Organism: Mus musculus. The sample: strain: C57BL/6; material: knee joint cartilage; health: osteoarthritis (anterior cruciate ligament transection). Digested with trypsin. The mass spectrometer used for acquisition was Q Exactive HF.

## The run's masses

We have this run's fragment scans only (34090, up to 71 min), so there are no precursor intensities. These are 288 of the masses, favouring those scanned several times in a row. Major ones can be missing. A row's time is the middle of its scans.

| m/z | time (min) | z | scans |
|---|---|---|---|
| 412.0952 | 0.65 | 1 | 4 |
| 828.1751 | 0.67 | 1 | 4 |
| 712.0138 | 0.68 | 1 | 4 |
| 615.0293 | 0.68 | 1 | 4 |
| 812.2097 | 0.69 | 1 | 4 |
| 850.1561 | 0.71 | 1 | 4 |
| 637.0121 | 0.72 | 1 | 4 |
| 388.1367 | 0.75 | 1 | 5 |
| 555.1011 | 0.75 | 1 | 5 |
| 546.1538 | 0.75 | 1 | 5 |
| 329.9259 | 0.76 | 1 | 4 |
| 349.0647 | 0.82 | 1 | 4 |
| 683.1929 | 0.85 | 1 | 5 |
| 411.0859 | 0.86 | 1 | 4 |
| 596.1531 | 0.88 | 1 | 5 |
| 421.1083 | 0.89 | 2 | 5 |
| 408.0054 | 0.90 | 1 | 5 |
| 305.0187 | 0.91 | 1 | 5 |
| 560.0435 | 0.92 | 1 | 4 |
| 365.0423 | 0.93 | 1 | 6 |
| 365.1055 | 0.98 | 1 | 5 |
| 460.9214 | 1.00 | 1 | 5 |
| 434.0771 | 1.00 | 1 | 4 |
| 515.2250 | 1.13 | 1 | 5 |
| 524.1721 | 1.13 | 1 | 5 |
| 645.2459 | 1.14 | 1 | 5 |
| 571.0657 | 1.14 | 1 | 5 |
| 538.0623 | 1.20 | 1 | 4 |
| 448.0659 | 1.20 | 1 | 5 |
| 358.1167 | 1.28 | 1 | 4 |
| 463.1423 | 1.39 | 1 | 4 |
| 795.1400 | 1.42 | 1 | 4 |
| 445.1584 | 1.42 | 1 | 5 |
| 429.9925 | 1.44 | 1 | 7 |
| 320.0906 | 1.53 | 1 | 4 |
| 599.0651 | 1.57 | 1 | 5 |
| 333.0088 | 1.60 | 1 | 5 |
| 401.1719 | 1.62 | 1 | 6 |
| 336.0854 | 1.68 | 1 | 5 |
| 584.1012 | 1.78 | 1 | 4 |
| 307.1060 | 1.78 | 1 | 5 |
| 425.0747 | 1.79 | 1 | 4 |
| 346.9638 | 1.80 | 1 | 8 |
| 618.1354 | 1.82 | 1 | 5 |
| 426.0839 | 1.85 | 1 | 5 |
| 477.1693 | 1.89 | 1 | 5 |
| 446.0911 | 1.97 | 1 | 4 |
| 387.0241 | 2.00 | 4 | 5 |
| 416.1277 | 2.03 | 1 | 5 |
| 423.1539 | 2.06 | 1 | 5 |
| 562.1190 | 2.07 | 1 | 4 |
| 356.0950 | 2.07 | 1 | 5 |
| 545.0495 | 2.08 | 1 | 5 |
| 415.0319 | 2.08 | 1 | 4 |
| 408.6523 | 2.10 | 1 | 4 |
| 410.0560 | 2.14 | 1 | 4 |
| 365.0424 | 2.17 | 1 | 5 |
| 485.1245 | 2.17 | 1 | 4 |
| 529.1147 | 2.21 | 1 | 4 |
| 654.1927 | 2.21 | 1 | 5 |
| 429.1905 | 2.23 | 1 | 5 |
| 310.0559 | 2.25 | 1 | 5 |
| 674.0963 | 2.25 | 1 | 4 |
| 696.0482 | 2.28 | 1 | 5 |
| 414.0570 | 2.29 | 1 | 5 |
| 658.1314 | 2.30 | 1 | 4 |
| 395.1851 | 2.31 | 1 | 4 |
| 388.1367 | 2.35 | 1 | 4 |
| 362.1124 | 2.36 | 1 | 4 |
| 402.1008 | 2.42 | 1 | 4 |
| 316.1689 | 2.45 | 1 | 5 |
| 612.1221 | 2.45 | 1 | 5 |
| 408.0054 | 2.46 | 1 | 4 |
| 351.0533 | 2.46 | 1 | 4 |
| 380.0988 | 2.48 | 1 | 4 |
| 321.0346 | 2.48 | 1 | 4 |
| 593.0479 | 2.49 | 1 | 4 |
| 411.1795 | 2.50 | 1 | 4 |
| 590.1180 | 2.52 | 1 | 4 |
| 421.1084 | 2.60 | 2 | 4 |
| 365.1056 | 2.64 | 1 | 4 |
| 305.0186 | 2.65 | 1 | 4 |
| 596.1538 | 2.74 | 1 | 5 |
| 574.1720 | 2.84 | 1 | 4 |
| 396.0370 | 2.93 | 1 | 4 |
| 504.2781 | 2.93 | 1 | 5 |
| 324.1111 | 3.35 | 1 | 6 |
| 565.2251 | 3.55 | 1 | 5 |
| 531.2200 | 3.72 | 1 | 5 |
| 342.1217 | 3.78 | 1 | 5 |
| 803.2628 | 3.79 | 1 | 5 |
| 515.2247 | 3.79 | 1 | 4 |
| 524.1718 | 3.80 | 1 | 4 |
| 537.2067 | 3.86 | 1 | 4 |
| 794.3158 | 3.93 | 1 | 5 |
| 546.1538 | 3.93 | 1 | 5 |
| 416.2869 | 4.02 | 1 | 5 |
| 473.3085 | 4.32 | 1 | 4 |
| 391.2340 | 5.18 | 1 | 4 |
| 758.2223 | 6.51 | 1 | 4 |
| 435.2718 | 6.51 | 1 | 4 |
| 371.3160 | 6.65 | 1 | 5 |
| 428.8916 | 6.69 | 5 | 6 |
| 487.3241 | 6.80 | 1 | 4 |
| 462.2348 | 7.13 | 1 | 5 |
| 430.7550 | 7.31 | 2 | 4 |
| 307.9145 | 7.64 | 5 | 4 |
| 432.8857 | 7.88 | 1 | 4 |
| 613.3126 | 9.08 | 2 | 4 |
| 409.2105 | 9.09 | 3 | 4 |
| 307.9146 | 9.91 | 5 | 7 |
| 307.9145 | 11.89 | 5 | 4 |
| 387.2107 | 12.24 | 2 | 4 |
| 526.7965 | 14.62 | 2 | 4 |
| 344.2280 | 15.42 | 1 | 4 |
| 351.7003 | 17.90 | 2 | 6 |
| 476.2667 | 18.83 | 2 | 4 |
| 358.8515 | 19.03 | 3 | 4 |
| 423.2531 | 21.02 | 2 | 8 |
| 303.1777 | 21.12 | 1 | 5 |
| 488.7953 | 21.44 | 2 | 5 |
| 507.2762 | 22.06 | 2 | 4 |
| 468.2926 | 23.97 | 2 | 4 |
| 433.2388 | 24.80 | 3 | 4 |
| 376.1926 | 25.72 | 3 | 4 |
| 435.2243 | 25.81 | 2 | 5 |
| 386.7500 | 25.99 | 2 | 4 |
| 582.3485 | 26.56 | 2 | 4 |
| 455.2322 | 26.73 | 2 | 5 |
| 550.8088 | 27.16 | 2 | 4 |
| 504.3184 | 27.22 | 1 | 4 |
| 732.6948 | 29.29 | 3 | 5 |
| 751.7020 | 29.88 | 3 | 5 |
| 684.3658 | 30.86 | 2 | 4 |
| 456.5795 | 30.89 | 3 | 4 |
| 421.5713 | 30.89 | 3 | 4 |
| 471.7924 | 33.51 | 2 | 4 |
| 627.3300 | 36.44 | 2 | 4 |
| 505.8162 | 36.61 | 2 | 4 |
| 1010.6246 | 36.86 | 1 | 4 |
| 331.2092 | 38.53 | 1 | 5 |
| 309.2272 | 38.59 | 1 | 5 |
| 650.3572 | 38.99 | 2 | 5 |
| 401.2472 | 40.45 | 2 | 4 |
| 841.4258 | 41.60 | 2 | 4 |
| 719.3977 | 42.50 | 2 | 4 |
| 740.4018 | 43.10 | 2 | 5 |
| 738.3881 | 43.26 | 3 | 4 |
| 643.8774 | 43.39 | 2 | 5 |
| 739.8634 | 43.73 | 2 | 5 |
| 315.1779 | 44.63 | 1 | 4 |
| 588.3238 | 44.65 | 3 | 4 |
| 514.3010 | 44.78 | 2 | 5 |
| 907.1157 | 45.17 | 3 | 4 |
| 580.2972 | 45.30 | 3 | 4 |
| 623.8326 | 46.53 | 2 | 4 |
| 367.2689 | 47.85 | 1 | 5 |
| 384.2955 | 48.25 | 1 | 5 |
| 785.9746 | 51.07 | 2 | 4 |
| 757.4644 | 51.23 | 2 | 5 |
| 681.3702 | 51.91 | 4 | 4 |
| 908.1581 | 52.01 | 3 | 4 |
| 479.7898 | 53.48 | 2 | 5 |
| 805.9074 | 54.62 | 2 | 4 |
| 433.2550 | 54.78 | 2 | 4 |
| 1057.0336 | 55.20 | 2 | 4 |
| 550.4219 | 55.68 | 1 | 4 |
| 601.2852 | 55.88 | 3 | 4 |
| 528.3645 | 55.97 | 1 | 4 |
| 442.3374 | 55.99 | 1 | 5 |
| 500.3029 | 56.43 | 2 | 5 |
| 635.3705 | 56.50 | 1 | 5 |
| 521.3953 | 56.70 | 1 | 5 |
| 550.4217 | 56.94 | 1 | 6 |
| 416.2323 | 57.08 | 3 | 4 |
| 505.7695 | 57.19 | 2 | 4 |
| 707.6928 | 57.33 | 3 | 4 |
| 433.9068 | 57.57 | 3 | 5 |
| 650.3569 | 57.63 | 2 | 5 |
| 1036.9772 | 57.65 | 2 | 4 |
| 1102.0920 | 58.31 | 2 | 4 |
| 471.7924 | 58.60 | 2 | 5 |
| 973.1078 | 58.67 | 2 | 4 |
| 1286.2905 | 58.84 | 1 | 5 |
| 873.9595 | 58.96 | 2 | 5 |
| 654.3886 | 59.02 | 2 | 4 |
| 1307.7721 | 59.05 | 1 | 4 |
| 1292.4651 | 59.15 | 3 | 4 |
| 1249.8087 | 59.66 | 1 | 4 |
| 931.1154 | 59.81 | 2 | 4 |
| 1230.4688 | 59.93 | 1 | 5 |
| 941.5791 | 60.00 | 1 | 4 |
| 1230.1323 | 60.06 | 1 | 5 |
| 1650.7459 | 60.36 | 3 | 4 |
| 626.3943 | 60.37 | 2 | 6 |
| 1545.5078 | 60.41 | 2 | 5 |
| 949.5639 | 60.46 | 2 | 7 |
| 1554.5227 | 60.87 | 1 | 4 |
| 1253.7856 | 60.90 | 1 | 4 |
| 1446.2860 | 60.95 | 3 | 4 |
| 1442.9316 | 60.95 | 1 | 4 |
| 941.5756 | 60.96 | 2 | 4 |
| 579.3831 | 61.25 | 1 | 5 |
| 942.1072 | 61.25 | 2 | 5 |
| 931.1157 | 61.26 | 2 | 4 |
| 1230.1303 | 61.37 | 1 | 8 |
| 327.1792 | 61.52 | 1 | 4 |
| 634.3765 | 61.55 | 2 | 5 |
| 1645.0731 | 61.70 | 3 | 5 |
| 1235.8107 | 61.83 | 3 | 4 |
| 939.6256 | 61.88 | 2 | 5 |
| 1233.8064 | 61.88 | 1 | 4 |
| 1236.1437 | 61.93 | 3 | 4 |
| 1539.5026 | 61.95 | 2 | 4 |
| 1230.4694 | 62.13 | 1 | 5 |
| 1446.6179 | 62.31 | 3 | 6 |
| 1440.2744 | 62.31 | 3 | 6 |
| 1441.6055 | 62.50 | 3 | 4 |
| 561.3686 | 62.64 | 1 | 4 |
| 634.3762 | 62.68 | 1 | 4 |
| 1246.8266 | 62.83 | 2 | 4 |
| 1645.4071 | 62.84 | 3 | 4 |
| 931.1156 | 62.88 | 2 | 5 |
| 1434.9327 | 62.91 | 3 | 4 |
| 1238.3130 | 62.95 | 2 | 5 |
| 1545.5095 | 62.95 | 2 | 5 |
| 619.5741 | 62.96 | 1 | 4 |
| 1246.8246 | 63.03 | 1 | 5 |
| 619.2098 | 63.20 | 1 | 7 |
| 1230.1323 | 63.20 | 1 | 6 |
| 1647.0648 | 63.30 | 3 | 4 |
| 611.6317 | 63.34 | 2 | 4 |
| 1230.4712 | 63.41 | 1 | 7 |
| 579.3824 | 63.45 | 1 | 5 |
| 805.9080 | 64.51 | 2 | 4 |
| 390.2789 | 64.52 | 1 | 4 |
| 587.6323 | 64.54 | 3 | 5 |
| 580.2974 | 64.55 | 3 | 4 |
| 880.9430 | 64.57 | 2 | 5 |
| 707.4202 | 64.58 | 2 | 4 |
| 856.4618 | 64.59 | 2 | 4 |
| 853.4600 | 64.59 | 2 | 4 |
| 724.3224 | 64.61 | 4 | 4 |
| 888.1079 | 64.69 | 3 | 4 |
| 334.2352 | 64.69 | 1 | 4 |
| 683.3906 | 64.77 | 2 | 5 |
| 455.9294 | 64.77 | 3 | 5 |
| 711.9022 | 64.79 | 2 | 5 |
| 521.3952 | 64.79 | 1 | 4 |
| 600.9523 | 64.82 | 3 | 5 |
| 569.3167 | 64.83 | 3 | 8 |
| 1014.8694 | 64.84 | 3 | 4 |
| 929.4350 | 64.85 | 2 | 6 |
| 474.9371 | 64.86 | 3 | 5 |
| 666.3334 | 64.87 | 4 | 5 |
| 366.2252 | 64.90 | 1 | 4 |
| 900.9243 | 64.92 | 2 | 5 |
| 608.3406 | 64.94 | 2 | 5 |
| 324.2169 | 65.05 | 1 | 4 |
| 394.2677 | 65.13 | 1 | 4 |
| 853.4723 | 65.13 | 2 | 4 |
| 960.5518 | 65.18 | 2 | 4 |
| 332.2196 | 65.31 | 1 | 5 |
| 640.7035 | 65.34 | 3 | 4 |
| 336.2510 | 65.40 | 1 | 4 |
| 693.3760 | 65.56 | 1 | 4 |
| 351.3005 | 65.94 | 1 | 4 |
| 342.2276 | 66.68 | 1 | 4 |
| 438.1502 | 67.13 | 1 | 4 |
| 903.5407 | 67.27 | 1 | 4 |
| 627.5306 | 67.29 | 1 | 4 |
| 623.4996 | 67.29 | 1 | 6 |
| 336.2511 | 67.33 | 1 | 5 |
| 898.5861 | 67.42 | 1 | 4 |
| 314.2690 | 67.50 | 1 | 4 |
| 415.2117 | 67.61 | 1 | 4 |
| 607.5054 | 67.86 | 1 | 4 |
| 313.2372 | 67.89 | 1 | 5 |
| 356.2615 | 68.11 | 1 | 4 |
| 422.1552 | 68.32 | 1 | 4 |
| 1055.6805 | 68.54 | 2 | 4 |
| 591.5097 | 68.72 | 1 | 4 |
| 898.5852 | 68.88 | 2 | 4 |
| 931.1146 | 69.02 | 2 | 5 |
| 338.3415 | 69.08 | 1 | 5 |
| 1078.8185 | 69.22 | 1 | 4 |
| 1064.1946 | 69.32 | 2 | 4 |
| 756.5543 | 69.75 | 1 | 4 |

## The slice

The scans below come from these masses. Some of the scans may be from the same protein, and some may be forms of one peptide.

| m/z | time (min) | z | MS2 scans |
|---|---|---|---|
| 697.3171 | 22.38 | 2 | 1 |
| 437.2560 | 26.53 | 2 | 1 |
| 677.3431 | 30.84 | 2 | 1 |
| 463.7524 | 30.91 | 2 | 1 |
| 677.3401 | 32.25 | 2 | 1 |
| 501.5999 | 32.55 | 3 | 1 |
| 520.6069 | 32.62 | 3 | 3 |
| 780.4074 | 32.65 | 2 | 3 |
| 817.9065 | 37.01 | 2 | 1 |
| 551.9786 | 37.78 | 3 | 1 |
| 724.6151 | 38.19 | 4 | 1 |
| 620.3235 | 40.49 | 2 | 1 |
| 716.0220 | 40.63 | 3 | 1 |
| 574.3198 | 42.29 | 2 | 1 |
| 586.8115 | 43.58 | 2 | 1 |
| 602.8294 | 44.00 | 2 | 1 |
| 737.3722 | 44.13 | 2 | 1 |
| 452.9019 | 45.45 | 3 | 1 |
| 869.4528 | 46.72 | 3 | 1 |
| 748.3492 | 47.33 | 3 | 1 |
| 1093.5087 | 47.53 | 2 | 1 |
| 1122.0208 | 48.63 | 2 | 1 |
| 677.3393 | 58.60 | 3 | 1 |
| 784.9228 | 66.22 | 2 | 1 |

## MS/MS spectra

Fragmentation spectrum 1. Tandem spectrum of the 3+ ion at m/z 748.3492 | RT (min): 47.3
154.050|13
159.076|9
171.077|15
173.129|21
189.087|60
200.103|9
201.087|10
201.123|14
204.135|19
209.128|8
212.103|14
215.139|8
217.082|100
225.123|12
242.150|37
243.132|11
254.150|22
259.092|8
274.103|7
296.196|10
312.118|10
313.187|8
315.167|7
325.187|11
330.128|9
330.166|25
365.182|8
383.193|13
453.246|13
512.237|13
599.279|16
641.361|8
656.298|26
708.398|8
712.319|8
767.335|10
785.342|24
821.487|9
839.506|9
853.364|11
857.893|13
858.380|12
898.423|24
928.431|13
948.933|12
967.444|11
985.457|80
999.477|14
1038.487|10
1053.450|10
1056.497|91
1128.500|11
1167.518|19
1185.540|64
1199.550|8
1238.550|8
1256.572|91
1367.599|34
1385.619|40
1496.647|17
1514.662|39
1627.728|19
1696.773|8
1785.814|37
Top candidate: SELQASLEEAEASLEH[Carbamidomethyl]EEGK
Match confidence: possible
Other possibilities: SELQASLEEAEASLE[Carbamidomethyl]HEEGK (unlikely); SELQASLEEAEASLEHE[Carbamidomethyl]EGK (unlikely)
The fragments leave the site open.
Protein: Myosin-4 (Myh4, Q5SX39), if the peptide is right
Peak assignments (top candidate): 204.135 = y2; 656.298 = y5; 785.342 = y6; 898.423 = y7; 985.457 = y8; 1056.497 = y9; 1185.540 = y10; 1256.572 = y11; 1385.619 = y12; 1514.662 = y13; 857.893 = y15²⁺; 1785.814 = y16; 217.082 = b2; 330.166 = b3; 315.167 = y3-H2O; 767.335 = y6-H2O; 967.444 = y8-H2O; 1038.487 = y9-H2O; 1167.518 = y10-H2O; 1367.599 = y12-H2O; 1496.647 = y13-H2O; 1696.773 = y15-H2O; 948.933 = y17-NH3²⁺; 512.237 = b5-NH3; 189.087 = a2; 159.076 = int(AS); 173.129 = int(SL-CO); 200.103 = int(QA); 201.087 = int(EA); 201.123 = int(SL); 215.139 = int(EL-CO); 225.123 = int(EL-H2O); 242.150 = int(LQ); 243.132 = int(EL); 259.092 = int(EE); 312.118 = int(EEA-H2O); 313.187 = int(LQA); 330.128 = int(EEA)

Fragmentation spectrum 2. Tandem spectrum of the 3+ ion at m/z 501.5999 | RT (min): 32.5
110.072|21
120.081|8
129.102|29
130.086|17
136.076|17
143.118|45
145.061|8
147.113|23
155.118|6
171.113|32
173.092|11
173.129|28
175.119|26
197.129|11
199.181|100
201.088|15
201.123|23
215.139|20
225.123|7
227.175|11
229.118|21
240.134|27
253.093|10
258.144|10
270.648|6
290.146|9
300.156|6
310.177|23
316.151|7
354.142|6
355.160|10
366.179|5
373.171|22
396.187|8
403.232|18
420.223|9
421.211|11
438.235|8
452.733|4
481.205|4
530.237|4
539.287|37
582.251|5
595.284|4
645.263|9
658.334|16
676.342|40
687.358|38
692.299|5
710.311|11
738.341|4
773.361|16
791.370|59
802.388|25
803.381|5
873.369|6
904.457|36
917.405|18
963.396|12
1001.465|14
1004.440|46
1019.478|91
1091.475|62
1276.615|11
Top candidate: LLGSIDIDHTQYK
Match confidence: confident
Protein: Myosin-4 (Myh4, Q5SX39) (or a close relative)
Peak assignments: 147.113 = y1; 310.177 = y2; 438.235 = y3; 539.287 = y4; 676.342 = y5; 791.370 = y6; 396.187 = y6²⁺; 904.457 = y7; 452.733 = y7²⁺; 1019.478 = y8; 1276.615 = y11; 227.175 = b2; 129.102 = y1-H2O; 130.086 = y1-NH3; 420.223 = y3-H2O; 421.211 = y3-NH3; 658.334 = y5-H2O; 773.361 = y6-H2O; 1001.465 = y8-H2O; 199.181 = a2; 143.118 = int(LG-CO); 145.061 = int(GS); 171.113 = int(LG); 173.129 = int(SI-CO); 201.123 = int(SI); 229.118 = int(ID); 240.134 = int(LGS-H2O); 253.093 = int(DH); 258.144 = int(LGS); 316.151 = int(SID); 354.142 = int(DHT); 366.179 = int(IDH); 373.171 = int(GSID); 481.205 = int(DIDH); 530.237 = int(HTQY); 110.072 = imm(H); 136.076 = imm(Y)

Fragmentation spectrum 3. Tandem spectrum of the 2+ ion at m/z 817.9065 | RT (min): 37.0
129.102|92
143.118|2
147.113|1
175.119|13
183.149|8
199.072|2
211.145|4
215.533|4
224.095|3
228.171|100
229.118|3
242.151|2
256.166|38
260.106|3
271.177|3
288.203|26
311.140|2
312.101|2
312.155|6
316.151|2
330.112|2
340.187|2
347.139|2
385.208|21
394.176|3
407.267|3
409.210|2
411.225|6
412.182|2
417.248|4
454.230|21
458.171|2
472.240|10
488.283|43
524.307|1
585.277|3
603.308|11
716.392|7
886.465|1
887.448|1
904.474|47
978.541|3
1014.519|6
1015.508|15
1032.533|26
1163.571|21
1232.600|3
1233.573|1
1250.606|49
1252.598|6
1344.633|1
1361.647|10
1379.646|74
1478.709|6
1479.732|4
Top candidate: [Carbamidomethyl]-VVESMQSTLDAEIR
Match confidence: probable
Protein: Myosin-4 (Myh4, Q5SX39) (or a close relative)
Peak assignments: 175.119 = y1; 288.203 = y2; 417.248 = y3; 488.283 = y4; 603.308 = y5; 716.392 = y6; 904.474 = y8; 1032.533 = y9; 1163.571 = y10; 1250.606 = y11; 1379.646 = y12; 1478.709 = y13; 256.166 = b2; 385.208 = b3; 472.240 = b4; 271.177 = y2-NH3; 886.465 = y8-H2O; 887.448 = y8-NH3; 1014.519 = y9-H2O; 1015.508 = y9-NH3; 1232.600 = y11-H2O; 1233.573 = y11-NH3; 1361.647 = y12-H2O; 454.230 = b4-H2O; 129.102 = a1; 228.171 = a2; 229.118 = int(VE); 260.106 = int(MQ); 316.151 = int(VES); 347.139 = int(SMQ)

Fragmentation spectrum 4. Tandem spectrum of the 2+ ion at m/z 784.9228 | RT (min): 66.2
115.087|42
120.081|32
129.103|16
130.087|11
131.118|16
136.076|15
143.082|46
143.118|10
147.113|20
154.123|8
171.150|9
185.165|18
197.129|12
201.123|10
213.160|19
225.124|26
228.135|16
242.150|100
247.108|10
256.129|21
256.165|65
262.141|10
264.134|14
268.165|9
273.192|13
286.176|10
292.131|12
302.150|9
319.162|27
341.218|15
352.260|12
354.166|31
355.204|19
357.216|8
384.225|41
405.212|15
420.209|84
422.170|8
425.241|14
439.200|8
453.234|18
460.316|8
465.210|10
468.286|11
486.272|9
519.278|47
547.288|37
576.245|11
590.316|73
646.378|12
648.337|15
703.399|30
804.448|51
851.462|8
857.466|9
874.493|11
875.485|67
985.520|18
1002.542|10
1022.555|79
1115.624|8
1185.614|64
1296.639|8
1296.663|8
Top candidate: [Carbamyl]-VIQYFATIAVTGDK
Match confidence: probable
Protein: Myosin-4 (Myh4, Q5SX39) (or a close relative)
Peak assignments: 147.113 = y1; 262.141 = y2; 319.162 = y3; 420.209 = y4; 519.278 = y5; 590.316 = y6; 703.399 = y7; 804.448 = y8; 875.485 = y9; 1022.555 = y10; 1185.614 = y11; 143.082 = b1; 256.165 = b2; 384.225 = b3; 547.288 = b4; 129.103 = y1-H2O; 130.087 = y1-NH3; 1296.639 = y12-NH3; 648.337 = y12-H2O²⁺; 115.087 = a1; 201.123 = int(VT); 242.150 = int(IQ); 264.134 = int(QY-CO); 268.165 = int(ATI-H2O); 286.176 = int(ATI); 292.131 = int(QY); 357.216 = int(ATIA); 405.212 = int(IQY); 439.200 = int(QYF); 120.081 = imm(F); 136.076 = imm(Y)

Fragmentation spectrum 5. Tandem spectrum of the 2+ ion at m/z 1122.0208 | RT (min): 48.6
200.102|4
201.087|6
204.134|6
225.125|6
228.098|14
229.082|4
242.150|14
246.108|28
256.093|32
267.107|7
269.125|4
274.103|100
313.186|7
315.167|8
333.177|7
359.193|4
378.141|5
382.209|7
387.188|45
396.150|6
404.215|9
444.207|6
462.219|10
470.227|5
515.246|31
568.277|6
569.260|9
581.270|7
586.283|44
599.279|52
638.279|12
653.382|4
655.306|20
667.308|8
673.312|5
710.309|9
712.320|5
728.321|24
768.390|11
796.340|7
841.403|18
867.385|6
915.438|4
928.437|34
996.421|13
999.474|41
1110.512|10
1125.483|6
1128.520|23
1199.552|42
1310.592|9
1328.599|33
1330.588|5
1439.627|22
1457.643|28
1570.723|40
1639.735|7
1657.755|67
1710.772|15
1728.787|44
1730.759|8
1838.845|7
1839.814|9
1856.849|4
Top candidate: [Carbamidomethyl]-SELQASLEEAEASLEHEEGK
Match confidence: likely
Protein: Myosin-4 (Myh4, Q5SX39), if the peptide is right
Peak assignments: 204.134 = y2; 333.177 = y3; 462.219 = y4; 599.279 = y5; 728.321 = y6; 841.403 = y7; 928.437 = y8; 999.474 = y9; 1128.520 = y10; 1199.552 = y11; 1328.599 = y12; 1457.643 = y13; 1570.723 = y14; 1657.755 = y15; 1728.787 = y16; 1856.849 = y17; 274.103 = b2; 387.188 = b3; 515.246 = b4; 586.283 = b5; 673.312 = b6; 915.438 = b8; 315.167 = y3-H2O; 444.207 = y4-H2O; 581.270 = y5-H2O; 710.309 = y6-H2O; 1110.512 = y10-H2O; 1310.592 = y12-H2O; 1439.627 = y13-H2O; 1639.735 = y15-H2O; 1710.772 = y16-H2O; 1838.845 = y17-H2O; 1839.814 = y17-NH3; 256.093 = b2-H2O; 568.277 = b5-H2O; 569.260 = b5-NH3; 655.306 = b6-H2O; 768.390 = b7-H2O; 246.108 = a2; 359.193 = a3; 200.102 = int(QA); 201.087 = int(EA); 242.150 = int(LQ); 267.107 = int(EH); 313.186 = int(LQA); 378.141 = int(EHE-H2O); 396.150 = int(EHE)

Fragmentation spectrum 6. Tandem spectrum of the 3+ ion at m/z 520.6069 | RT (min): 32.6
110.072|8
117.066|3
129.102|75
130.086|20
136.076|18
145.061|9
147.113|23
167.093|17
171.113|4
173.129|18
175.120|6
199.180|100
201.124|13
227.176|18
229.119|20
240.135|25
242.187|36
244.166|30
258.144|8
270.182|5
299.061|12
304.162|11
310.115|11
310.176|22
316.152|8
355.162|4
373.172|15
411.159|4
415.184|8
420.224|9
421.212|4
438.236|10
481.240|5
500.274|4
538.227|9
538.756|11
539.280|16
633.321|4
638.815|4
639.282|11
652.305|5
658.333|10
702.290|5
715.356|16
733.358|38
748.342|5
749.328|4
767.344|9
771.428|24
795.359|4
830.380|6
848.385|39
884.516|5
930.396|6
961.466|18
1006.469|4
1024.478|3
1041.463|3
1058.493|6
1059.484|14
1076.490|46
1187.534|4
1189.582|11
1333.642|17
Against scan 2, the neutral mass is about 57.02 Da heavier. Shared peaks include that scan's b2, y1, y2, y3 and y4. Shifted by that mass, divided by the ion's charge: that scan's y5 to 733.358, y6 to 848.385, y7 to 961.466, y7²⁺ to 481.240, y8 to 1076.490.
Top candidate: LLGSIDIDH[Carbamidomethyl]TQYK
Match confidence: probable
Protein: Myosin-4 (Myh4, Q5SX39) (or a close relative)
Peak assignments: 147.113 = y1; 310.176 = y2; 438.236 = y3; 539.280 = y4; 733.358 = y5; 848.385 = y6; 961.466 = y7; 481.240 = y7²⁺; 1076.490 = y8; 538.756 = y8²⁺; 1189.582 = y9; 638.815 = y10²⁺; 1333.642 = y11; 227.176 = b2; 129.102 = y1-H2O; 130.086 = y1-NH3; 420.224 = y3-H2O; 421.212 = y3-NH3; 715.356 = y5-H2O; 830.380 = y6-H2O; 1058.493 = y8-H2O; 1059.484 = y8-NH3; 199.180 = a2; 117.066 = int(GS-CO); 145.061 = int(GS); 171.113 = int(LG); 173.129 = int(SI-CO); 201.124 = int(SI); 229.119 = int(ID); 240.135 = int(LGS-H2O); 258.144 = int(LGS); 310.115 = int(DH[Carbamidomethyl]); 316.152 = int(SID); 373.172 = int(GSID); 411.159 = int(DH[Carbamidomethyl]T); 538.227 = int(DIDH[Carbamidomethyl]); 110.072 = imm(H); 136.076 = imm(Y)

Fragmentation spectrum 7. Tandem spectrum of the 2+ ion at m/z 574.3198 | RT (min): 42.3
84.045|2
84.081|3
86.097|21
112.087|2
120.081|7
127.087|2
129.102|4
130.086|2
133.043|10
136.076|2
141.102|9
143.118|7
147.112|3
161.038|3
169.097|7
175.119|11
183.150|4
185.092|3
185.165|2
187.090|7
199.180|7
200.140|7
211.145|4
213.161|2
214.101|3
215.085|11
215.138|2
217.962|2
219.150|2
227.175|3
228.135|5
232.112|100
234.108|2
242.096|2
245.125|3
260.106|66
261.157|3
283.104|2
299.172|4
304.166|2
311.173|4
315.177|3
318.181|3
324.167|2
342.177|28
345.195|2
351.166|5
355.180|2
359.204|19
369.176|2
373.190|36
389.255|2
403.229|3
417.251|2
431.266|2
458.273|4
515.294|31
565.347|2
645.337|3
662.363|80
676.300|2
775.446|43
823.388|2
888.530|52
Top candidate: C[Carbamidomethyl]VLIFGVPSR
Match confidence: confident
Protein: Delta-aminolevulinic acid dehydratase (Alad, P10518)
Peak assignments: 175.119 = y1; 359.204 = y3; 458.273 = y4; 515.294 = y5; 662.363 = y6; 775.446 = y7; 888.530 = y8; 260.106 = b2; 373.190 = b3; 245.125 = y2-NH3; 342.177 = y3-NH3; 645.337 = y6-NH3; 242.096 = b2-H2O; 355.180 = b3-H2O; 133.043 = a1; 232.112 = a2; 345.195 = a3; 185.092 = int(PS); 185.165 = int(VL-CO); 199.180 = int(LI-CO); 213.161 = int(VL); 227.175 = int(LI); 304.166 = int(FGV); 318.181 = int(IFG); 417.251 = int(IFGV); 431.266 = int(LIFG); 86.097 = imm(L/I); 112.087 = imm(R-NH3); 120.081 = imm(F)

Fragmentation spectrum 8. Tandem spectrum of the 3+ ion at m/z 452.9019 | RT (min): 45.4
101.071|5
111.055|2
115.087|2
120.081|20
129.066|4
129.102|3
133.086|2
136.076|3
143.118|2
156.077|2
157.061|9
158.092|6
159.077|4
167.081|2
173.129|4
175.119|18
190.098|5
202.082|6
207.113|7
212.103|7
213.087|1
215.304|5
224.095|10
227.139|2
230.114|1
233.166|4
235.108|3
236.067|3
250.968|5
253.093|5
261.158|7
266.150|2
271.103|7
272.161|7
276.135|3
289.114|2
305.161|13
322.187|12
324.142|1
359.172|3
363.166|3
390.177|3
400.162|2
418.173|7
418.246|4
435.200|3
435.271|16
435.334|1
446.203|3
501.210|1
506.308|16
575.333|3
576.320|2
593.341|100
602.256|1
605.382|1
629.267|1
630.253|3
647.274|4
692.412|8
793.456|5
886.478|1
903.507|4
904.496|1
Top candidate: [Carbamidomethyl]-GSSFQTVSALFR
Match confidence: likely
Protein: Myosin-4 (Myh4, Q5SX39) (or a close relative), if the peptide is right
Peak assignments: 175.119 = y1; 322.187 = y2; 435.271 = y3; 506.308 = y4; 593.341 = y5; 692.412 = y6; 793.456 = y7; 202.082 = b2; 289.114 = b3; 158.092 = y1-NH3; 305.161 = y2-NH3; 418.246 = y3-NH3; 575.333 = y5-H2O; 576.320 = y5-NH3; 903.507 = y8-H2O; 904.496 = y8-NH3; 271.103 = b3-H2O; 418.173 = b4-H2O; 647.274 = b6-H2O; 159.077 = int(SA); 207.113 = int(SF-CO); 212.103 = int(QT-H2O); 230.114 = int(QT); 233.166 = int(LF-CO); 235.108 = int(SF); 261.158 = int(LF); 272.161 = int(SAL); 276.135 = int(FQ); 363.166 = int(SFQ); 101.071 = imm(Q); 120.081 = imm(F)

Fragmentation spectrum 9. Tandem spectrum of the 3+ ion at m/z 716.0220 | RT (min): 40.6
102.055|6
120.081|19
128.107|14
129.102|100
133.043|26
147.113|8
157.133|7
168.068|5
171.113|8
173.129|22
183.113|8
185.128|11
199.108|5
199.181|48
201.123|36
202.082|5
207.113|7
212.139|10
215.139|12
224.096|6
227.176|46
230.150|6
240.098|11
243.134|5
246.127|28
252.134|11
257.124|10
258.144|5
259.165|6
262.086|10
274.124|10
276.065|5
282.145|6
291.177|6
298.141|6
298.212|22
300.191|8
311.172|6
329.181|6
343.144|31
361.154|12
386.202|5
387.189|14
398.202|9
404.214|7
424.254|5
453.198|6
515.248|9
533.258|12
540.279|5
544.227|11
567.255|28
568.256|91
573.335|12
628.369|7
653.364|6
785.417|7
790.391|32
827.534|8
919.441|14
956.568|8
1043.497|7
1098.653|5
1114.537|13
Top candidate: TKLE[Carbamidomethyl]QQVDDLEGSLEQEK
Match confidence: possible
Other possibilities: [Carbamidomethyl]-TKLEQQVDDLEGSLEQEK (unlikely)
The fragments leave the site open.
Protein: Myosin-4 (Myh4, Q5SX39) (or a close relative), if the peptide is right
Peak assignments (top candidate): 147.113 = y1; 404.214 = y3; 533.258 = y4; 790.391 = y7; 919.441 = y8; 230.150 = b2; 329.181 = b5²⁺; 785.417 = b6; 1114.537 = b9; 129.102 = y1-H2O; 258.144 = y2-H2O; 386.202 = y3-H2O; 387.189 = y3-NH3; 515.248 = y4-H2O; 212.139 = b2-H2O; 102.055 = imm(E)

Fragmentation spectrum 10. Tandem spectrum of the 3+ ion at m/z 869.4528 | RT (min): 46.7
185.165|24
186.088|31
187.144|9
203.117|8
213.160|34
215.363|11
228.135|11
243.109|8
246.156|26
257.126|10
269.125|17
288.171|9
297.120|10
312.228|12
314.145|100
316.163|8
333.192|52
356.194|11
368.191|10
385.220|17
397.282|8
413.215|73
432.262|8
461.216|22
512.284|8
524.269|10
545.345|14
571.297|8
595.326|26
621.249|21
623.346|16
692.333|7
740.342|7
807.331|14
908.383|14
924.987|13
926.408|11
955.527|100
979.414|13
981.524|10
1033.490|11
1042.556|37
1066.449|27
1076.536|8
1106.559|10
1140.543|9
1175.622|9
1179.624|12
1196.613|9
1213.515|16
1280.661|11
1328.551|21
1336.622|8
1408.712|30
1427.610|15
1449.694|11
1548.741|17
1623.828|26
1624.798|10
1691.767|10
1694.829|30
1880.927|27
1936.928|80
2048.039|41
Top candidate: [Carbamidomethyl]-AGQVVTIWASGAGATHSPPTDLVWK
Match confidence: likely
Protein: Prelamin-A/C (Lmna, P48678), if the peptide is right
Peak assignments: 333.192 = y2; 432.262 = y3; 545.345 = y4; 955.527 = y8; 1042.556 = y9; 1179.624 = y10; 1280.661 = y11; 1408.712 = y13; 1623.828 = y16; 1694.829 = y17; 1880.927 = y18; 186.088 = b2; 314.145 = b3; 413.215 = b4; 512.284 = b5; 316.163 = y2-NH3; 297.120 = b3-NH3; 595.326 = b6-H2O; 385.220 = a4; 185.165 = int(LV-CO); 213.160 = int(LV); 228.135 = int(QV); 257.126 = int(GAGA); 524.269 = int(PPTDL)

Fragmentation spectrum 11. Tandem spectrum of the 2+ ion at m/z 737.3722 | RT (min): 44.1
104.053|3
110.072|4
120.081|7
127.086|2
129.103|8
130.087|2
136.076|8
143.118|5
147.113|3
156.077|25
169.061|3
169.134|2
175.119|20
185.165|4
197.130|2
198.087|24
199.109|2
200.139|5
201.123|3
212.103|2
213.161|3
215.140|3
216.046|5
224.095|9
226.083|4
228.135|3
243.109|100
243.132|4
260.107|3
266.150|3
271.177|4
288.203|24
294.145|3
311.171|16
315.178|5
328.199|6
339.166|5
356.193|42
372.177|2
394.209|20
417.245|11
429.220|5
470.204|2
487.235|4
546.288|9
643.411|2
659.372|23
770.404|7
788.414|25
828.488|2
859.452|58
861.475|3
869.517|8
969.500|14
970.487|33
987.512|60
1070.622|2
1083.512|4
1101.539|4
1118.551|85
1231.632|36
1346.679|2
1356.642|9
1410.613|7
Top candidate: [Carbamidomethyl]-ANLMQAEIEELR
Match confidence: possible
Protein: Myosin-4 (Myh4, Q5SX39), if the peptide is right
Peak assignments: 175.119 = y1; 288.203 = y2; 417.245 = y3; 546.288 = y4; 659.372 = y5; 788.414 = y6; 859.452 = y7; 987.512 = y8; 1118.551 = y9; 1231.632 = y10; 243.109 = b2; 356.193 = b3; 487.235 = b4; 271.177 = y2-NH3; 770.404 = y6-H2O; 969.500 = y8-H2O; 970.487 = y8-NH3; 226.083 = b2-NH3; 339.166 = b3-NH3; 470.204 = b4-NH3; 328.199 = a3; 200.139 = int(NL-CO); 215.140 = int(EI-CO); 228.135 = int(NL); 243.132 = int(EI); 260.107 = int(MQ); 372.177 = int(EIE); 104.053 = imm(M)

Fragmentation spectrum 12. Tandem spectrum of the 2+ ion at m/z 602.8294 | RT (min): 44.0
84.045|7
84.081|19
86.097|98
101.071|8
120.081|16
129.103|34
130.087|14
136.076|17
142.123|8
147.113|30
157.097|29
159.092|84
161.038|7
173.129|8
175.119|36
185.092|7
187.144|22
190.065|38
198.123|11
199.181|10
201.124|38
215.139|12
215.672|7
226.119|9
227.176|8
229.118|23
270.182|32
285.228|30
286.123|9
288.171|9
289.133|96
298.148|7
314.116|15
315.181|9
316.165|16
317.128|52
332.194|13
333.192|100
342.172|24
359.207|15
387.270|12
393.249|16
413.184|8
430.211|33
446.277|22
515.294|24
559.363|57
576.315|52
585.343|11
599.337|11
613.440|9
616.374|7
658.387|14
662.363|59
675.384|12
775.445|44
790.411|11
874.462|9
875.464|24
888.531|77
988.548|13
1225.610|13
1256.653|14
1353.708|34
Top candidate: [Carbamidomethyl]-C[Carbamidomethyl]VLIFGVPSR
Match confidence: possible
Protein: Delta-aminolevulinic acid dehydratase (Alad, P10518), if the peptide is right
Peak assignments: 175.119 = y1; 359.207 = y3; 515.294 = y5; 662.363 = y6; 775.445 = y7; 888.531 = y8; 317.128 = b2; 430.211 = b3; 190.065 = a1; 289.133 = a2; 86.097 = imm(L/I); 120.081 = imm(F)

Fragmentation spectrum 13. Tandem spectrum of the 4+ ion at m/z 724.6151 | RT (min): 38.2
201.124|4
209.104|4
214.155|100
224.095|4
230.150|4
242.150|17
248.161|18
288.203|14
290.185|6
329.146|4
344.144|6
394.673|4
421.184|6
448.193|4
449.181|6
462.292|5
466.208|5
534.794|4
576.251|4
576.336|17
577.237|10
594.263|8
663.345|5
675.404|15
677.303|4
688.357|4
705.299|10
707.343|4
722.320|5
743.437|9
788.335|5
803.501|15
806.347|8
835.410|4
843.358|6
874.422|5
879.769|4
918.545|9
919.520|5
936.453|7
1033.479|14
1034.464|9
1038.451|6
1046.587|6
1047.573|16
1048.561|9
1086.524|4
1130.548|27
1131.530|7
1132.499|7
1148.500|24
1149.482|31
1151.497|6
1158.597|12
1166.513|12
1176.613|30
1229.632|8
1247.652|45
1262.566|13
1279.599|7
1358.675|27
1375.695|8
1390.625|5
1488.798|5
Top candidate: [Carbamidomethyl]-ALQEAHQQTLDDLQAEEDKVNTLTK
Match confidence: likely
Protein: Myosin-4 (Myh4, Q5SX39) (or a close relative), if the peptide is right
Peak assignments: 248.161 = y2; 462.292 = y4; 576.336 = y5; 675.404 = y6; 803.501 = y7; 1047.573 = y9; 1176.613 = y10; 1247.652 = y11; 1375.695 = y12; 688.357 = y12²⁺; 1488.798 = y13; 242.150 = b2; 707.343 = b6; 835.410 = b7; 230.150 = y2-H2O; 1158.597 = y10-H2O; 1229.632 = y11-H2O; 1358.675 = y12-NH3; 1390.625 = b12-NH3; 1038.451 = b18-NH3²⁺; 214.155 = a2; 209.104 = int(AH); 329.146 = int(QEA); 344.144 = int(LDD); 466.208 = int(QEAH)

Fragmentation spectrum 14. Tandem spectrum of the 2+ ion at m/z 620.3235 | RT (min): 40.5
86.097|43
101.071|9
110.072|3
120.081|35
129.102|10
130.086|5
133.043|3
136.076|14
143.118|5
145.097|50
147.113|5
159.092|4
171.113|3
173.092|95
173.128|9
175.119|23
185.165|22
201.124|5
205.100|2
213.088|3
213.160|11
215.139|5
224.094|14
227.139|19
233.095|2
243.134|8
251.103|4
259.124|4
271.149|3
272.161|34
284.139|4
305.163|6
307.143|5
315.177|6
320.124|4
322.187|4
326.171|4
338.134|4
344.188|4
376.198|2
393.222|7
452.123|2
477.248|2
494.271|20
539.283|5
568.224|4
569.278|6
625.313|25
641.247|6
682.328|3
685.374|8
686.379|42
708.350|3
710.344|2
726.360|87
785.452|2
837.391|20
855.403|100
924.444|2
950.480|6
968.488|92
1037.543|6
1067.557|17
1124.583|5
Top candidate: TAVLETMTAFR
Match confidence: confident
Protein: Delta-aminolevulinic acid dehydratase (Alad, P10518)
Peak assignments: 175.119 = y1; 322.187 = y2; 393.222 = y3; 494.271 = y4; 625.313 = y5; 726.360 = y6; 855.403 = y7; 968.488 = y8; 1067.557 = y9; 173.092 = b2; 272.161 = b3; 305.163 = y2-NH3; 376.198 = y3-NH3; 477.248 = y4-NH3; 708.350 = y6-H2O; 837.391 = y7-H2O; 950.480 = y8-H2O; 145.097 = a2; 143.118 = int(AV-CO); 171.113 = int(AV); 185.165 = int(VL-CO); 205.100 = int(TM-CO); 213.160 = int(VL); 215.139 = int(LE-CO); 233.095 = int(TM); 243.134 = int(LE); 86.097 = imm(L/I); 120.081 = imm(F)

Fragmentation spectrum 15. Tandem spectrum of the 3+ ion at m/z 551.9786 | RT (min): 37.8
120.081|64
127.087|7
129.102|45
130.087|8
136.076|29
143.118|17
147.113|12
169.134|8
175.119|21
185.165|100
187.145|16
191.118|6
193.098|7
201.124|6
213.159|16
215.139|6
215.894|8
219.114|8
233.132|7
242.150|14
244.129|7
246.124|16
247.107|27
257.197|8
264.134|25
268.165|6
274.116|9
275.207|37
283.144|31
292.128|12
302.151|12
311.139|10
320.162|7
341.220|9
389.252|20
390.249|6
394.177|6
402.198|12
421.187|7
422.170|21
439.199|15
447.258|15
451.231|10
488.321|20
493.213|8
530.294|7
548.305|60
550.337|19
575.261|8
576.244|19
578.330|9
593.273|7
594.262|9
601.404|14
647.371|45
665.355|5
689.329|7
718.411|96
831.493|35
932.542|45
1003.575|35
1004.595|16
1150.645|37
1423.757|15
Top candidate: VIQYFATIAVTGDKK
Match confidence: confident
Protein: Myosin-4 (Myh4, Q5SX39) (or a close relative)
Peak assignments: 147.113 = y1; 275.207 = y2; 447.258 = y4; 548.305 = y5; 647.371 = y6; 718.411 = y7; 831.493 = y8; 932.542 = y9; 1003.575 = y10; 1150.645 = y11; 213.159 = b2; 341.220 = b3; 129.102 = y1-H2O; 130.087 = y1-NH3; 257.197 = y2-H2O; 530.294 = y5-H2O; 1423.757 = y13-H2O; 185.165 = a2; 187.145 = int(TI-CO); 191.118 = int(FA-CO); 201.124 = int(VT); 215.139 = int(TI); 219.114 = int(FA); 242.150 = int(IQ); 244.129 = int(DK); 264.134 = int(QY-CO); 283.144 = int(YF-CO); 292.128 = int(QY); 302.151 = int(FAT-H2O); 311.139 = int(YF); 320.162 = int(FAT); 402.198 = int(TGDK); 439.199 = int(QYF); 120.081 = imm(F); 136.076 = imm(Y)

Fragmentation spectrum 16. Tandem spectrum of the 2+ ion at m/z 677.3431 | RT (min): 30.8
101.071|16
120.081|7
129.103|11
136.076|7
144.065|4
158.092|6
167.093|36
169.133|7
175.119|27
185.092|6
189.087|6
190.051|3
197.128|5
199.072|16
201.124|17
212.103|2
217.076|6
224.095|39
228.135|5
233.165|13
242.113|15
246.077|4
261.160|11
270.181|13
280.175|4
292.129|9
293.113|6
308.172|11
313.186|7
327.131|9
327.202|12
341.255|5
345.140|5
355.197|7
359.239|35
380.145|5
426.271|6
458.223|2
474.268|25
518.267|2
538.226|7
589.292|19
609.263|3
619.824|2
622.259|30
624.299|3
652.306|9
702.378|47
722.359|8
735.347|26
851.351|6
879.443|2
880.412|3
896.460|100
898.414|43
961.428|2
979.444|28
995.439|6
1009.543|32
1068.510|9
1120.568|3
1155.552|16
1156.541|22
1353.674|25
Top candidate: DTQLH[Carbamidomethyl]LDDALR
Match confidence: probable
Protein: Myosin-4 (Myh4, Q5SX39) (or a close relative)
Peak assignments: 175.119 = y1; 359.239 = y3; 474.268 = y4; 589.292 = y5; 702.378 = y6; 896.460 = y7; 1009.543 = y8; 619.824 = y10²⁺; 345.140 = b3; 458.223 = b4; 652.306 = b5; 880.412 = b7; 995.439 = b8; 158.092 = y1-NH3; 879.443 = y7-NH3; 1120.568 = y9-NH3; 199.072 = b2-H2O; 327.131 = b3-H2O; 189.087 = a2; 1353.674 = precursor; 538.226 = int(H[Carbamidomethyl]LDD); 101.071 = imm(Q)

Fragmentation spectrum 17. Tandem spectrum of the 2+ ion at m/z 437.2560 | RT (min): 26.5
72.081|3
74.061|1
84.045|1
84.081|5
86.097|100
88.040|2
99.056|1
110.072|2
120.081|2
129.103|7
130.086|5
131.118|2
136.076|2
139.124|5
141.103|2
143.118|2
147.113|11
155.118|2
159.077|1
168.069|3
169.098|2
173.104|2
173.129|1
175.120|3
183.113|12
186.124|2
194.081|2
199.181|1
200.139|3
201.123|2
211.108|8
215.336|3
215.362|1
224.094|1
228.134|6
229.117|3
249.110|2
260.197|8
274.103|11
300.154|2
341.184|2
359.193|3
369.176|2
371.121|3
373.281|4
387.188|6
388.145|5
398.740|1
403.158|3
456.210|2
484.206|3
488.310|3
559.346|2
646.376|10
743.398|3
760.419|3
Top candidate: LNSADLLK
Match confidence: confident
Protein: Myosin-4 (Myh4, Q5SX39) (or a close relative)
Peak assignments: 147.113 = y1; 260.197 = y2; 373.281 = y3; 488.310 = y4; 559.346 = y5; 646.376 = y6; 760.419 = y7; 228.134 = b2; 129.103 = y1-H2O; 130.086 = y1-NH3; 743.398 = y7-NH3; 211.108 = b2-NH3; 369.176 = b4-NH3; 484.206 = b5-NH3; 200.139 = a2; 159.077 = int(SA); 201.123 = int(DL-CO); 229.117 = int(DL); 274.103 = int(SAD); 300.154 = int(ADL); 387.188 = int(SADL); 388.145 = int(NSAD); 84.081 = imm(K-NH3); 86.097 = imm(L/I); 88.040 = imm(D)

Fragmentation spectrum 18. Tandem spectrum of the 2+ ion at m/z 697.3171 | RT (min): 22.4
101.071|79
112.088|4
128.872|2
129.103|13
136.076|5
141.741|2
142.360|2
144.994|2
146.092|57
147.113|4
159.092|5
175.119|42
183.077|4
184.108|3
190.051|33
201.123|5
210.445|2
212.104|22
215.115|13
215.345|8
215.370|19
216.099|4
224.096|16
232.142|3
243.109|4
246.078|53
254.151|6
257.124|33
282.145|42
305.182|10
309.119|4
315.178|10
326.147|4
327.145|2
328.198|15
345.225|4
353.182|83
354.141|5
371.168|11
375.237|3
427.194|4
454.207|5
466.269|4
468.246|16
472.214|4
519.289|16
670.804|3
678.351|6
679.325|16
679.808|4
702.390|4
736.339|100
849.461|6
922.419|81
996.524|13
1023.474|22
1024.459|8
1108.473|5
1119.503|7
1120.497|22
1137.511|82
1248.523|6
Top candidate: [Carbamidomethyl]-AQNTWGC[Carbamidomethyl]GSSLR
Match confidence: possible
Protein: Prelamin-A/C (Lmna, P48678), if the peptide is right
Peak assignments: 175.119 = y1; 375.237 = y3; 519.289 = y5; 679.325 = y6; 736.339 = y7; 922.419 = y8; 1023.474 = y9; 1137.511 = y10; 257.124 = b2; 371.168 = b3; 472.214 = b4; 1119.503 = y10-H2O; 1120.497 = y10-NH3; 354.141 = b3-NH3; 454.207 = b4-H2O; 101.071 = a1; 201.123 = int(SL); 215.115 = int(QN-CO); 216.099 = int(NT); 243.109 = int(QN); 112.088 = imm(R-NH3); 159.092 = imm(W)

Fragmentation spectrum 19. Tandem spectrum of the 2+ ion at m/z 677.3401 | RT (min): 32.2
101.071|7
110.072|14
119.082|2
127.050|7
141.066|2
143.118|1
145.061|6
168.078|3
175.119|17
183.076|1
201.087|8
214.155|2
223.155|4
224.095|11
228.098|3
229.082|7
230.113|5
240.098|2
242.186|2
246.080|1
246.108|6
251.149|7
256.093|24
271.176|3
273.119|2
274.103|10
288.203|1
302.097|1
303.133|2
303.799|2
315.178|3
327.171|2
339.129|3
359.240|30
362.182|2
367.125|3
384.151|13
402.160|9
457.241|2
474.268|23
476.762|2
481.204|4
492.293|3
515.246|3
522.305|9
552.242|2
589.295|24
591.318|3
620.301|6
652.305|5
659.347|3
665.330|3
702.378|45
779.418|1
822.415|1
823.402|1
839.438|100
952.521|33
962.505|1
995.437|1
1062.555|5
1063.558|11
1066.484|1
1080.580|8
Same precursor as scan 16. A modification may sit on another residue here, which would move the fragments between the two sites. Recurring here: that scan's b5, b8, y1, y3, y4, y5 and y6.
Top candidate: [Carbamidomethyl]-DTQLHLDDALR
Match confidence: probable
Protein: Myosin-4 (Myh4, Q5SX39) (or a close relative)
Peak assignments: 175.119 = y1; 288.203 = y2; 359.240 = y3; 474.268 = y4; 589.295 = y5; 702.378 = y6; 839.438 = y7; 952.521 = y8; 476.762 = y8²⁺; 1080.580 = y9; 591.318 = y10²⁺; 274.103 = b2; 402.160 = b3; 515.246 = b4; 652.305 = b5; 995.437 = b8; 1066.484 = b9; 271.176 = y2-NH3; 457.241 = y4-NH3; 822.415 = y7-NH3; 1063.558 = y9-NH3; 256.093 = b2-H2O; 384.151 = b3-H2O; 145.061 = a1; 246.108 = a2; 223.155 = int(LH-CO); 230.113 = int(TQ); 251.149 = int(LH); 302.097 = int(DDA); 481.204 = int(HLDD); 492.293 = int(QLHL); 101.071 = imm(Q); 110.072 = imm(H)

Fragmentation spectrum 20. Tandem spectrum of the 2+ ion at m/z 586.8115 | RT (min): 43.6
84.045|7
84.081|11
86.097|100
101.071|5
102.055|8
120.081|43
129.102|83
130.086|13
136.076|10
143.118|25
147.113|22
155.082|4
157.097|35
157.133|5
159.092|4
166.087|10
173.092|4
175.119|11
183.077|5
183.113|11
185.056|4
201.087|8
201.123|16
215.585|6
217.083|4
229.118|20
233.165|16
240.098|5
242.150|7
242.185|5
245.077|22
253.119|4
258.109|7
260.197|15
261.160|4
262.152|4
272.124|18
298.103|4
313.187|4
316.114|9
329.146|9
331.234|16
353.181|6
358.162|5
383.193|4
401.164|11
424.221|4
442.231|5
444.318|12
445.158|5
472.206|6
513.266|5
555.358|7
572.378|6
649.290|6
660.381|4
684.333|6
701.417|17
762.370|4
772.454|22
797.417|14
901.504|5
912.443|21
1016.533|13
Top candidate: [Carbamyl]-LDEAEQLALK
Match confidence: possible
Other possibilities: [Carbamyl]-LDEAEQIALK (possible)
Mass alone cannot separate the I and L versions.
Protein: Myosin-4 (Myh4, Q5SX39) (or a close relative)
Peak assignments (top candidate): 147.113 = y1; 260.197 = y2; 331.234 = y3; 444.318 = y4; 572.378 = y5; 701.417 = y6; 772.454 = y7; 901.504 = y8; 1016.533 = y9; 157.097 = b1; 272.124 = b2; 401.164 = b3; 472.206 = b4; 130.086 = y1-NH3; 242.185 = y2-H2O; 555.358 = y5-NH3; 129.102 = a1; 173.092 = int(EA-CO); 183.077 = int(EA-H2O); 201.087 = int(EA); 217.083 = int(DE-CO); 240.098 = int(EQ-H2O); 242.150 = int(QL); 245.077 = int(DE); 258.109 = int(EQ); 298.103 = int(DEA-H2O); 313.187 = int(QLA); 316.114 = int(DEA); 329.146 = int(AEQ); 442.231 = int(AEQL); 445.158 = int(DEAE); 84.045 = imm(E-H2O); 84.081 = imm(K-NH3); 86.097 = imm(L/I); 101.071 = imm(Q); 102.055 = imm(E)

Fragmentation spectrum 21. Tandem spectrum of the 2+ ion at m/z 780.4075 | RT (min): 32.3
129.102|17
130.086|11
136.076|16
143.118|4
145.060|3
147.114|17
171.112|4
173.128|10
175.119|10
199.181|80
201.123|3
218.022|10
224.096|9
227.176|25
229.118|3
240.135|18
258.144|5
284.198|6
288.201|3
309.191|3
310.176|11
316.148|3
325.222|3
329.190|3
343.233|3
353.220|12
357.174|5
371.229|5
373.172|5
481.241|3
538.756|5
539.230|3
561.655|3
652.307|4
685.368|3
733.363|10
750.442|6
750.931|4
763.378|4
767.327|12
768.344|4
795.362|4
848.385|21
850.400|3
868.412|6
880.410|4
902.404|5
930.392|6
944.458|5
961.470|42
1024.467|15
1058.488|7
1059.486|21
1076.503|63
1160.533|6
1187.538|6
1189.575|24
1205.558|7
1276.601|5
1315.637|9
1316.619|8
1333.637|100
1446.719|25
The same neutral mass as scan 6, at another charge and at about the same time. Shared peaks include scan 6's y5, y6, y7, y7²⁺, y8, y8²⁺, y9 and y11.
Top candidate: LLGSIDIDH[Carbamidomethyl]TQYK
Match confidence: likely
Protein: Myosin-4 (Myh4, Q5SX39) (or a close relative), if the peptide is right
Peak assignments: 147.114 = y1; 310.176 = y2; 733.363 = y5; 848.385 = y6; 961.470 = y7; 481.241 = y7²⁺; 1076.503 = y8; 538.756 = y8²⁺; 1189.575 = y9; 1276.601 = y10; 1333.637 = y11; 1446.719 = y12; 227.176 = b2; 284.198 = b3; 371.229 = b4; 129.102 = y1-H2O; 130.086 = y1-NH3; 944.458 = y7-NH3; 1058.488 = y8-H2O; 1059.486 = y8-NH3; 1315.637 = y11-H2O; 1316.619 = y11-NH3; 353.220 = b4-H2O; 199.181 = a2; 343.233 = a4; 143.118 = int(LG-CO); 145.060 = int(GS); 171.112 = int(LG); 173.128 = int(SI-CO); 201.123 = int(SI); 229.118 = int(ID); 240.135 = int(LGS-H2O); 258.144 = int(LGS); 316.148 = int(SID); 373.172 = int(GSID); 136.076 = imm(Y)

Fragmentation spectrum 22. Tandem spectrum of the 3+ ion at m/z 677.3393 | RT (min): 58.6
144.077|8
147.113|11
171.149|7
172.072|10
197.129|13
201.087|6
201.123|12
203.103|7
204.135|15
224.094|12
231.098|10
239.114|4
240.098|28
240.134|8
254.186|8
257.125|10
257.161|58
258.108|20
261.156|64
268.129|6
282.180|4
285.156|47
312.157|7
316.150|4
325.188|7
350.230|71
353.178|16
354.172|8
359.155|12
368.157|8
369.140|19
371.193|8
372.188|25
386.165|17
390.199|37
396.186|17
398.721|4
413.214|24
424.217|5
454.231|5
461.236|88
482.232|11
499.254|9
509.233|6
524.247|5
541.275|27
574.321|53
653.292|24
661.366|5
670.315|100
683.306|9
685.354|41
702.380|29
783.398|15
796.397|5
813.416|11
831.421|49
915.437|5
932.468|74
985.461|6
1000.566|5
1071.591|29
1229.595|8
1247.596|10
Top candidate: [Carbamidomethyl]-NLQQEISDLTEQIAEGGK
Match confidence: likely
Protein: Myosin-4 (Myh4, Q5SX39) (or a close relative), if the peptide is right
Peak assignments: 147.113 = y1; 204.135 = y2; 261.156 = y3; 390.199 = y4; 461.236 = y5; 574.321 = y6; 702.380 = y7; 831.421 = y8; 932.468 = y9; 172.072 = b1; 285.156 = b2; 413.214 = b3; 541.275 = b4; 670.315 = b5; 783.398 = b6; 985.461 = b8; 372.188 = y4-H2O; 685.354 = y7-NH3; 813.416 = y8-H2O; 915.437 = y9-NH3; 1229.595 = y12-H2O; 268.129 = b2-NH3; 396.186 = b3-NH3; 524.247 = b4-NH3; 653.292 = b5-NH3; 144.077 = a1; 257.161 = a2; 201.087 = int(AE); 201.123 = int(IS); 203.103 = int(TE-CO); 231.098 = int(TE); 240.098 = int(QE-H2O); 257.125 = int(QQ); 258.108 = int(QE); 316.150 = int(ISD); 359.155 = int(TEQ); 368.157 = int(QQE-H2O); 371.193 = int(QEI); 386.165 = int(QQE); 499.254 = int(LQQE)

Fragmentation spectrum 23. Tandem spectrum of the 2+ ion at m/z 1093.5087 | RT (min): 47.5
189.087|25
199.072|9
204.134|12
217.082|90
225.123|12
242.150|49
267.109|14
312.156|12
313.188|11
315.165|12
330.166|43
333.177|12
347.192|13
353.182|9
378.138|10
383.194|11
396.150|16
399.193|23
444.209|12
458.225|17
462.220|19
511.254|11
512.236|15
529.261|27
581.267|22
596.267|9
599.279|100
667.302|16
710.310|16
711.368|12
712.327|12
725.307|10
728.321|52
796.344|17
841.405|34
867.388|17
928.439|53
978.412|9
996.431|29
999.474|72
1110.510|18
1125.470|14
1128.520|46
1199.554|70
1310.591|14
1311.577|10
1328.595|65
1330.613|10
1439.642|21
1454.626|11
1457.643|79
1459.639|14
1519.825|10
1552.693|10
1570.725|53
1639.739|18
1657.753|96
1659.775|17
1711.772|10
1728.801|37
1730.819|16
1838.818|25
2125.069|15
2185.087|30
Top candidate: SELQASLEEAEASLEHEEGK
Match confidence: confident
Protein: Myosin-4 (Myh4, Q5SX39)
Peak assignments: 204.134 = y2; 333.177 = y3; 462.220 = y4; 599.279 = y5; 728.321 = y6; 841.405 = y7; 928.439 = y8; 999.474 = y9; 1128.520 = y10; 1199.554 = y11; 1328.595 = y12; 1457.643 = y13; 1570.725 = y14; 1657.753 = y15; 1728.801 = y16; 217.082 = b2; 330.166 = b3; 458.225 = b4; 529.261 = b5; 315.165 = y3-H2O; 444.209 = y4-H2O; 581.267 = y5-H2O; 710.310 = y6-H2O; 1110.510 = y10-H2O; 1310.591 = y12-H2O; 1311.577 = y12-NH3; 1439.642 = y13-H2O; 1639.739 = y15-H2O; 1711.772 = y16-NH3; 199.072 = b2-H2O; 312.156 = b3-H2O; 511.254 = b5-H2O; 512.236 = b5-NH3; 711.368 = b7-H2O; 189.087 = a2; 242.150 = int(LQ); 267.109 = int(EH); 313.188 = int(LQA); 378.138 = int(EHE-H2O); 396.150 = int(EHE)

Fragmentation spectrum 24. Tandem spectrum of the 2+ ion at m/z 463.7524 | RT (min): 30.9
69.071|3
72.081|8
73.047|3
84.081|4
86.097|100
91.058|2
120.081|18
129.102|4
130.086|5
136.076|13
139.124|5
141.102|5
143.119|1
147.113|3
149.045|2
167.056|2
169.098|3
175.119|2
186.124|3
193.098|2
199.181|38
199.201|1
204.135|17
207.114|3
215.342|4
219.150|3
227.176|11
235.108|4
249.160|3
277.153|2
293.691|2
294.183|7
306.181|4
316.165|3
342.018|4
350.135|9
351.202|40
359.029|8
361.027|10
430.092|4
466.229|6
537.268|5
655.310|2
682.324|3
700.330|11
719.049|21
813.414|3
Top candidate: ILYAD[Carbamidomethyl]FK
Match confidence: likely
Protein: Myosin-4 (Myh4, Q5SX39) (or a close relative), if the peptide is right
Peak assignments: 147.113 = y1; 294.183 = y2; 466.229 = y3; 537.268 = y4; 700.330 = y5; 813.414 = y6; 227.176 = b2; 129.102 = y1-H2O; 130.086 = y1-NH3; 277.153 = y2-NH3; 682.324 = y5-H2O; 199.181 = a2; 207.114 = int(YA-CO); 235.108 = int(YA); 84.081 = imm(K-NH3); 86.097 = imm(L/I); 120.081 = imm(F); 136.076 = imm(Y)

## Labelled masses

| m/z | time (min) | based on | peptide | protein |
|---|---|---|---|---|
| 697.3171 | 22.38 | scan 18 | [Carbamidomethyl]-AQNTWGC[Carbamidomethyl]GSSLR (uncertain) | Lmna, if the peptide is right |
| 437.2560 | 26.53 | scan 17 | LNSADLLK | Myh4 (or a close relative) |
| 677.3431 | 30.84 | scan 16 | DTQLH[Carbamidomethyl]LDDALR | Myh4 (or a close relative) |
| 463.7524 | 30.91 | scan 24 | ILYAD[Carbamidomethyl]FK (uncertain) | Myh4 (or a close relative), if the peptide is right |
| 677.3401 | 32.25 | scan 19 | [Carbamidomethyl]-DTQLHLDDALR | Myh4 (or a close relative) |
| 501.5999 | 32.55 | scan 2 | LLGSIDIDHTQYK | Myh4 (or a close relative) |
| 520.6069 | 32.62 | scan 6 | LLGSIDIDH[Carbamidomethyl]TQYK | Myh4 (or a close relative) |
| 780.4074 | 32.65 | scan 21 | LLGSIDIDH[Carbamidomethyl]TQYK (uncertain) | Myh4 (or a close relative), if the peptide is right |
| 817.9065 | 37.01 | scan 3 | [Carbamidomethyl]-VVESMQSTLDAEIR | Myh4 (or a close relative) |
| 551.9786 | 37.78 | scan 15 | VIQYFATIAVTGDKK | Myh4 (or a close relative) |
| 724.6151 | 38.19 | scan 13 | [Carbamidomethyl]-ALQEAHQQTLDDLQAEEDKVNTLTK (uncertain) | Myh4 (or a close relative), if the peptide is right |
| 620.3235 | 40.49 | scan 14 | TAVLETMTAFR | Alad |
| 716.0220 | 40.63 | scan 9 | TKLE[Carbamidomethyl]QQVDDLEGSLEQEK (uncertain) | Myh4 (or a close relative), if the peptide is right |
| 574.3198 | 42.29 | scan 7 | C[Carbamidomethyl]VLIFGVPSR | Alad |
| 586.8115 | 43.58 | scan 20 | [Carbamyl]-LDEAEQLALK (I or L uncertain) | Myh4 (or a close relative) |
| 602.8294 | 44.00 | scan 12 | [Carbamidomethyl]-C[Carbamidomethyl]VLIFGVPSR (only a guess) | Alad, if the peptide is right |
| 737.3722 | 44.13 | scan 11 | [Carbamidomethyl]-ANLMQAEIEELR (uncertain) | Myh4, if the peptide is right |
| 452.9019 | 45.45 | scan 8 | [Carbamidomethyl]-GSSFQTVSALFR (uncertain) | Myh4 (or a close relative), if the peptide is right |
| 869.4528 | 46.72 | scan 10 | [Carbamidomethyl]-AGQVVTIWASGAGATHSPPTDLVWK (uncertain) | Lmna, if the peptide is right |
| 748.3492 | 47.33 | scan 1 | SELQASLEEAEASLEH[Carbamidomethyl]EEGK (uncertain) | Myh4, if the peptide is right |
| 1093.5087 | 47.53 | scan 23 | SELQASLEEAEASLEHEEGK | Myh4 |
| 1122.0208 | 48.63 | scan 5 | [Carbamidomethyl]-SELQASLEEAEASLEHEEGK (uncertain) | Myh4, if the peptide is right |
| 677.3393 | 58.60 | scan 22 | [Carbamidomethyl]-NLQQEISDLTEQIAEGGK (uncertain) | Myh4 (or a close relative), if the peptide is right |
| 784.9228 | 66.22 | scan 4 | [Carbamyl]-VIQYFATIAVTGDK | Myh4 (or a close relative) |

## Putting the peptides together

- Scans 2, 3, 4, 6, 15, 16, 17, 19, 20 and 23: 8 peptides of Myosin-4 (Myh4, Q5SX39). These scans cover residues 192-206, 393-400, 749-761, 1542-1561, 1597-1610, 1656-1666 and 1801-1810 of its 1939 residues. 7 of the peptides could also come from a close relative. Scans 1, 5, 8, 9, 11, 13, 21, 22 and 24 may belong here too.
- Scans 7 and 14: 2 peptides of Delta-aminolevulinic acid dehydratase (Alad, P10518). These scans cover residues 75-84 and 298-308 of its 330 residues. Scan 12 may belong here too.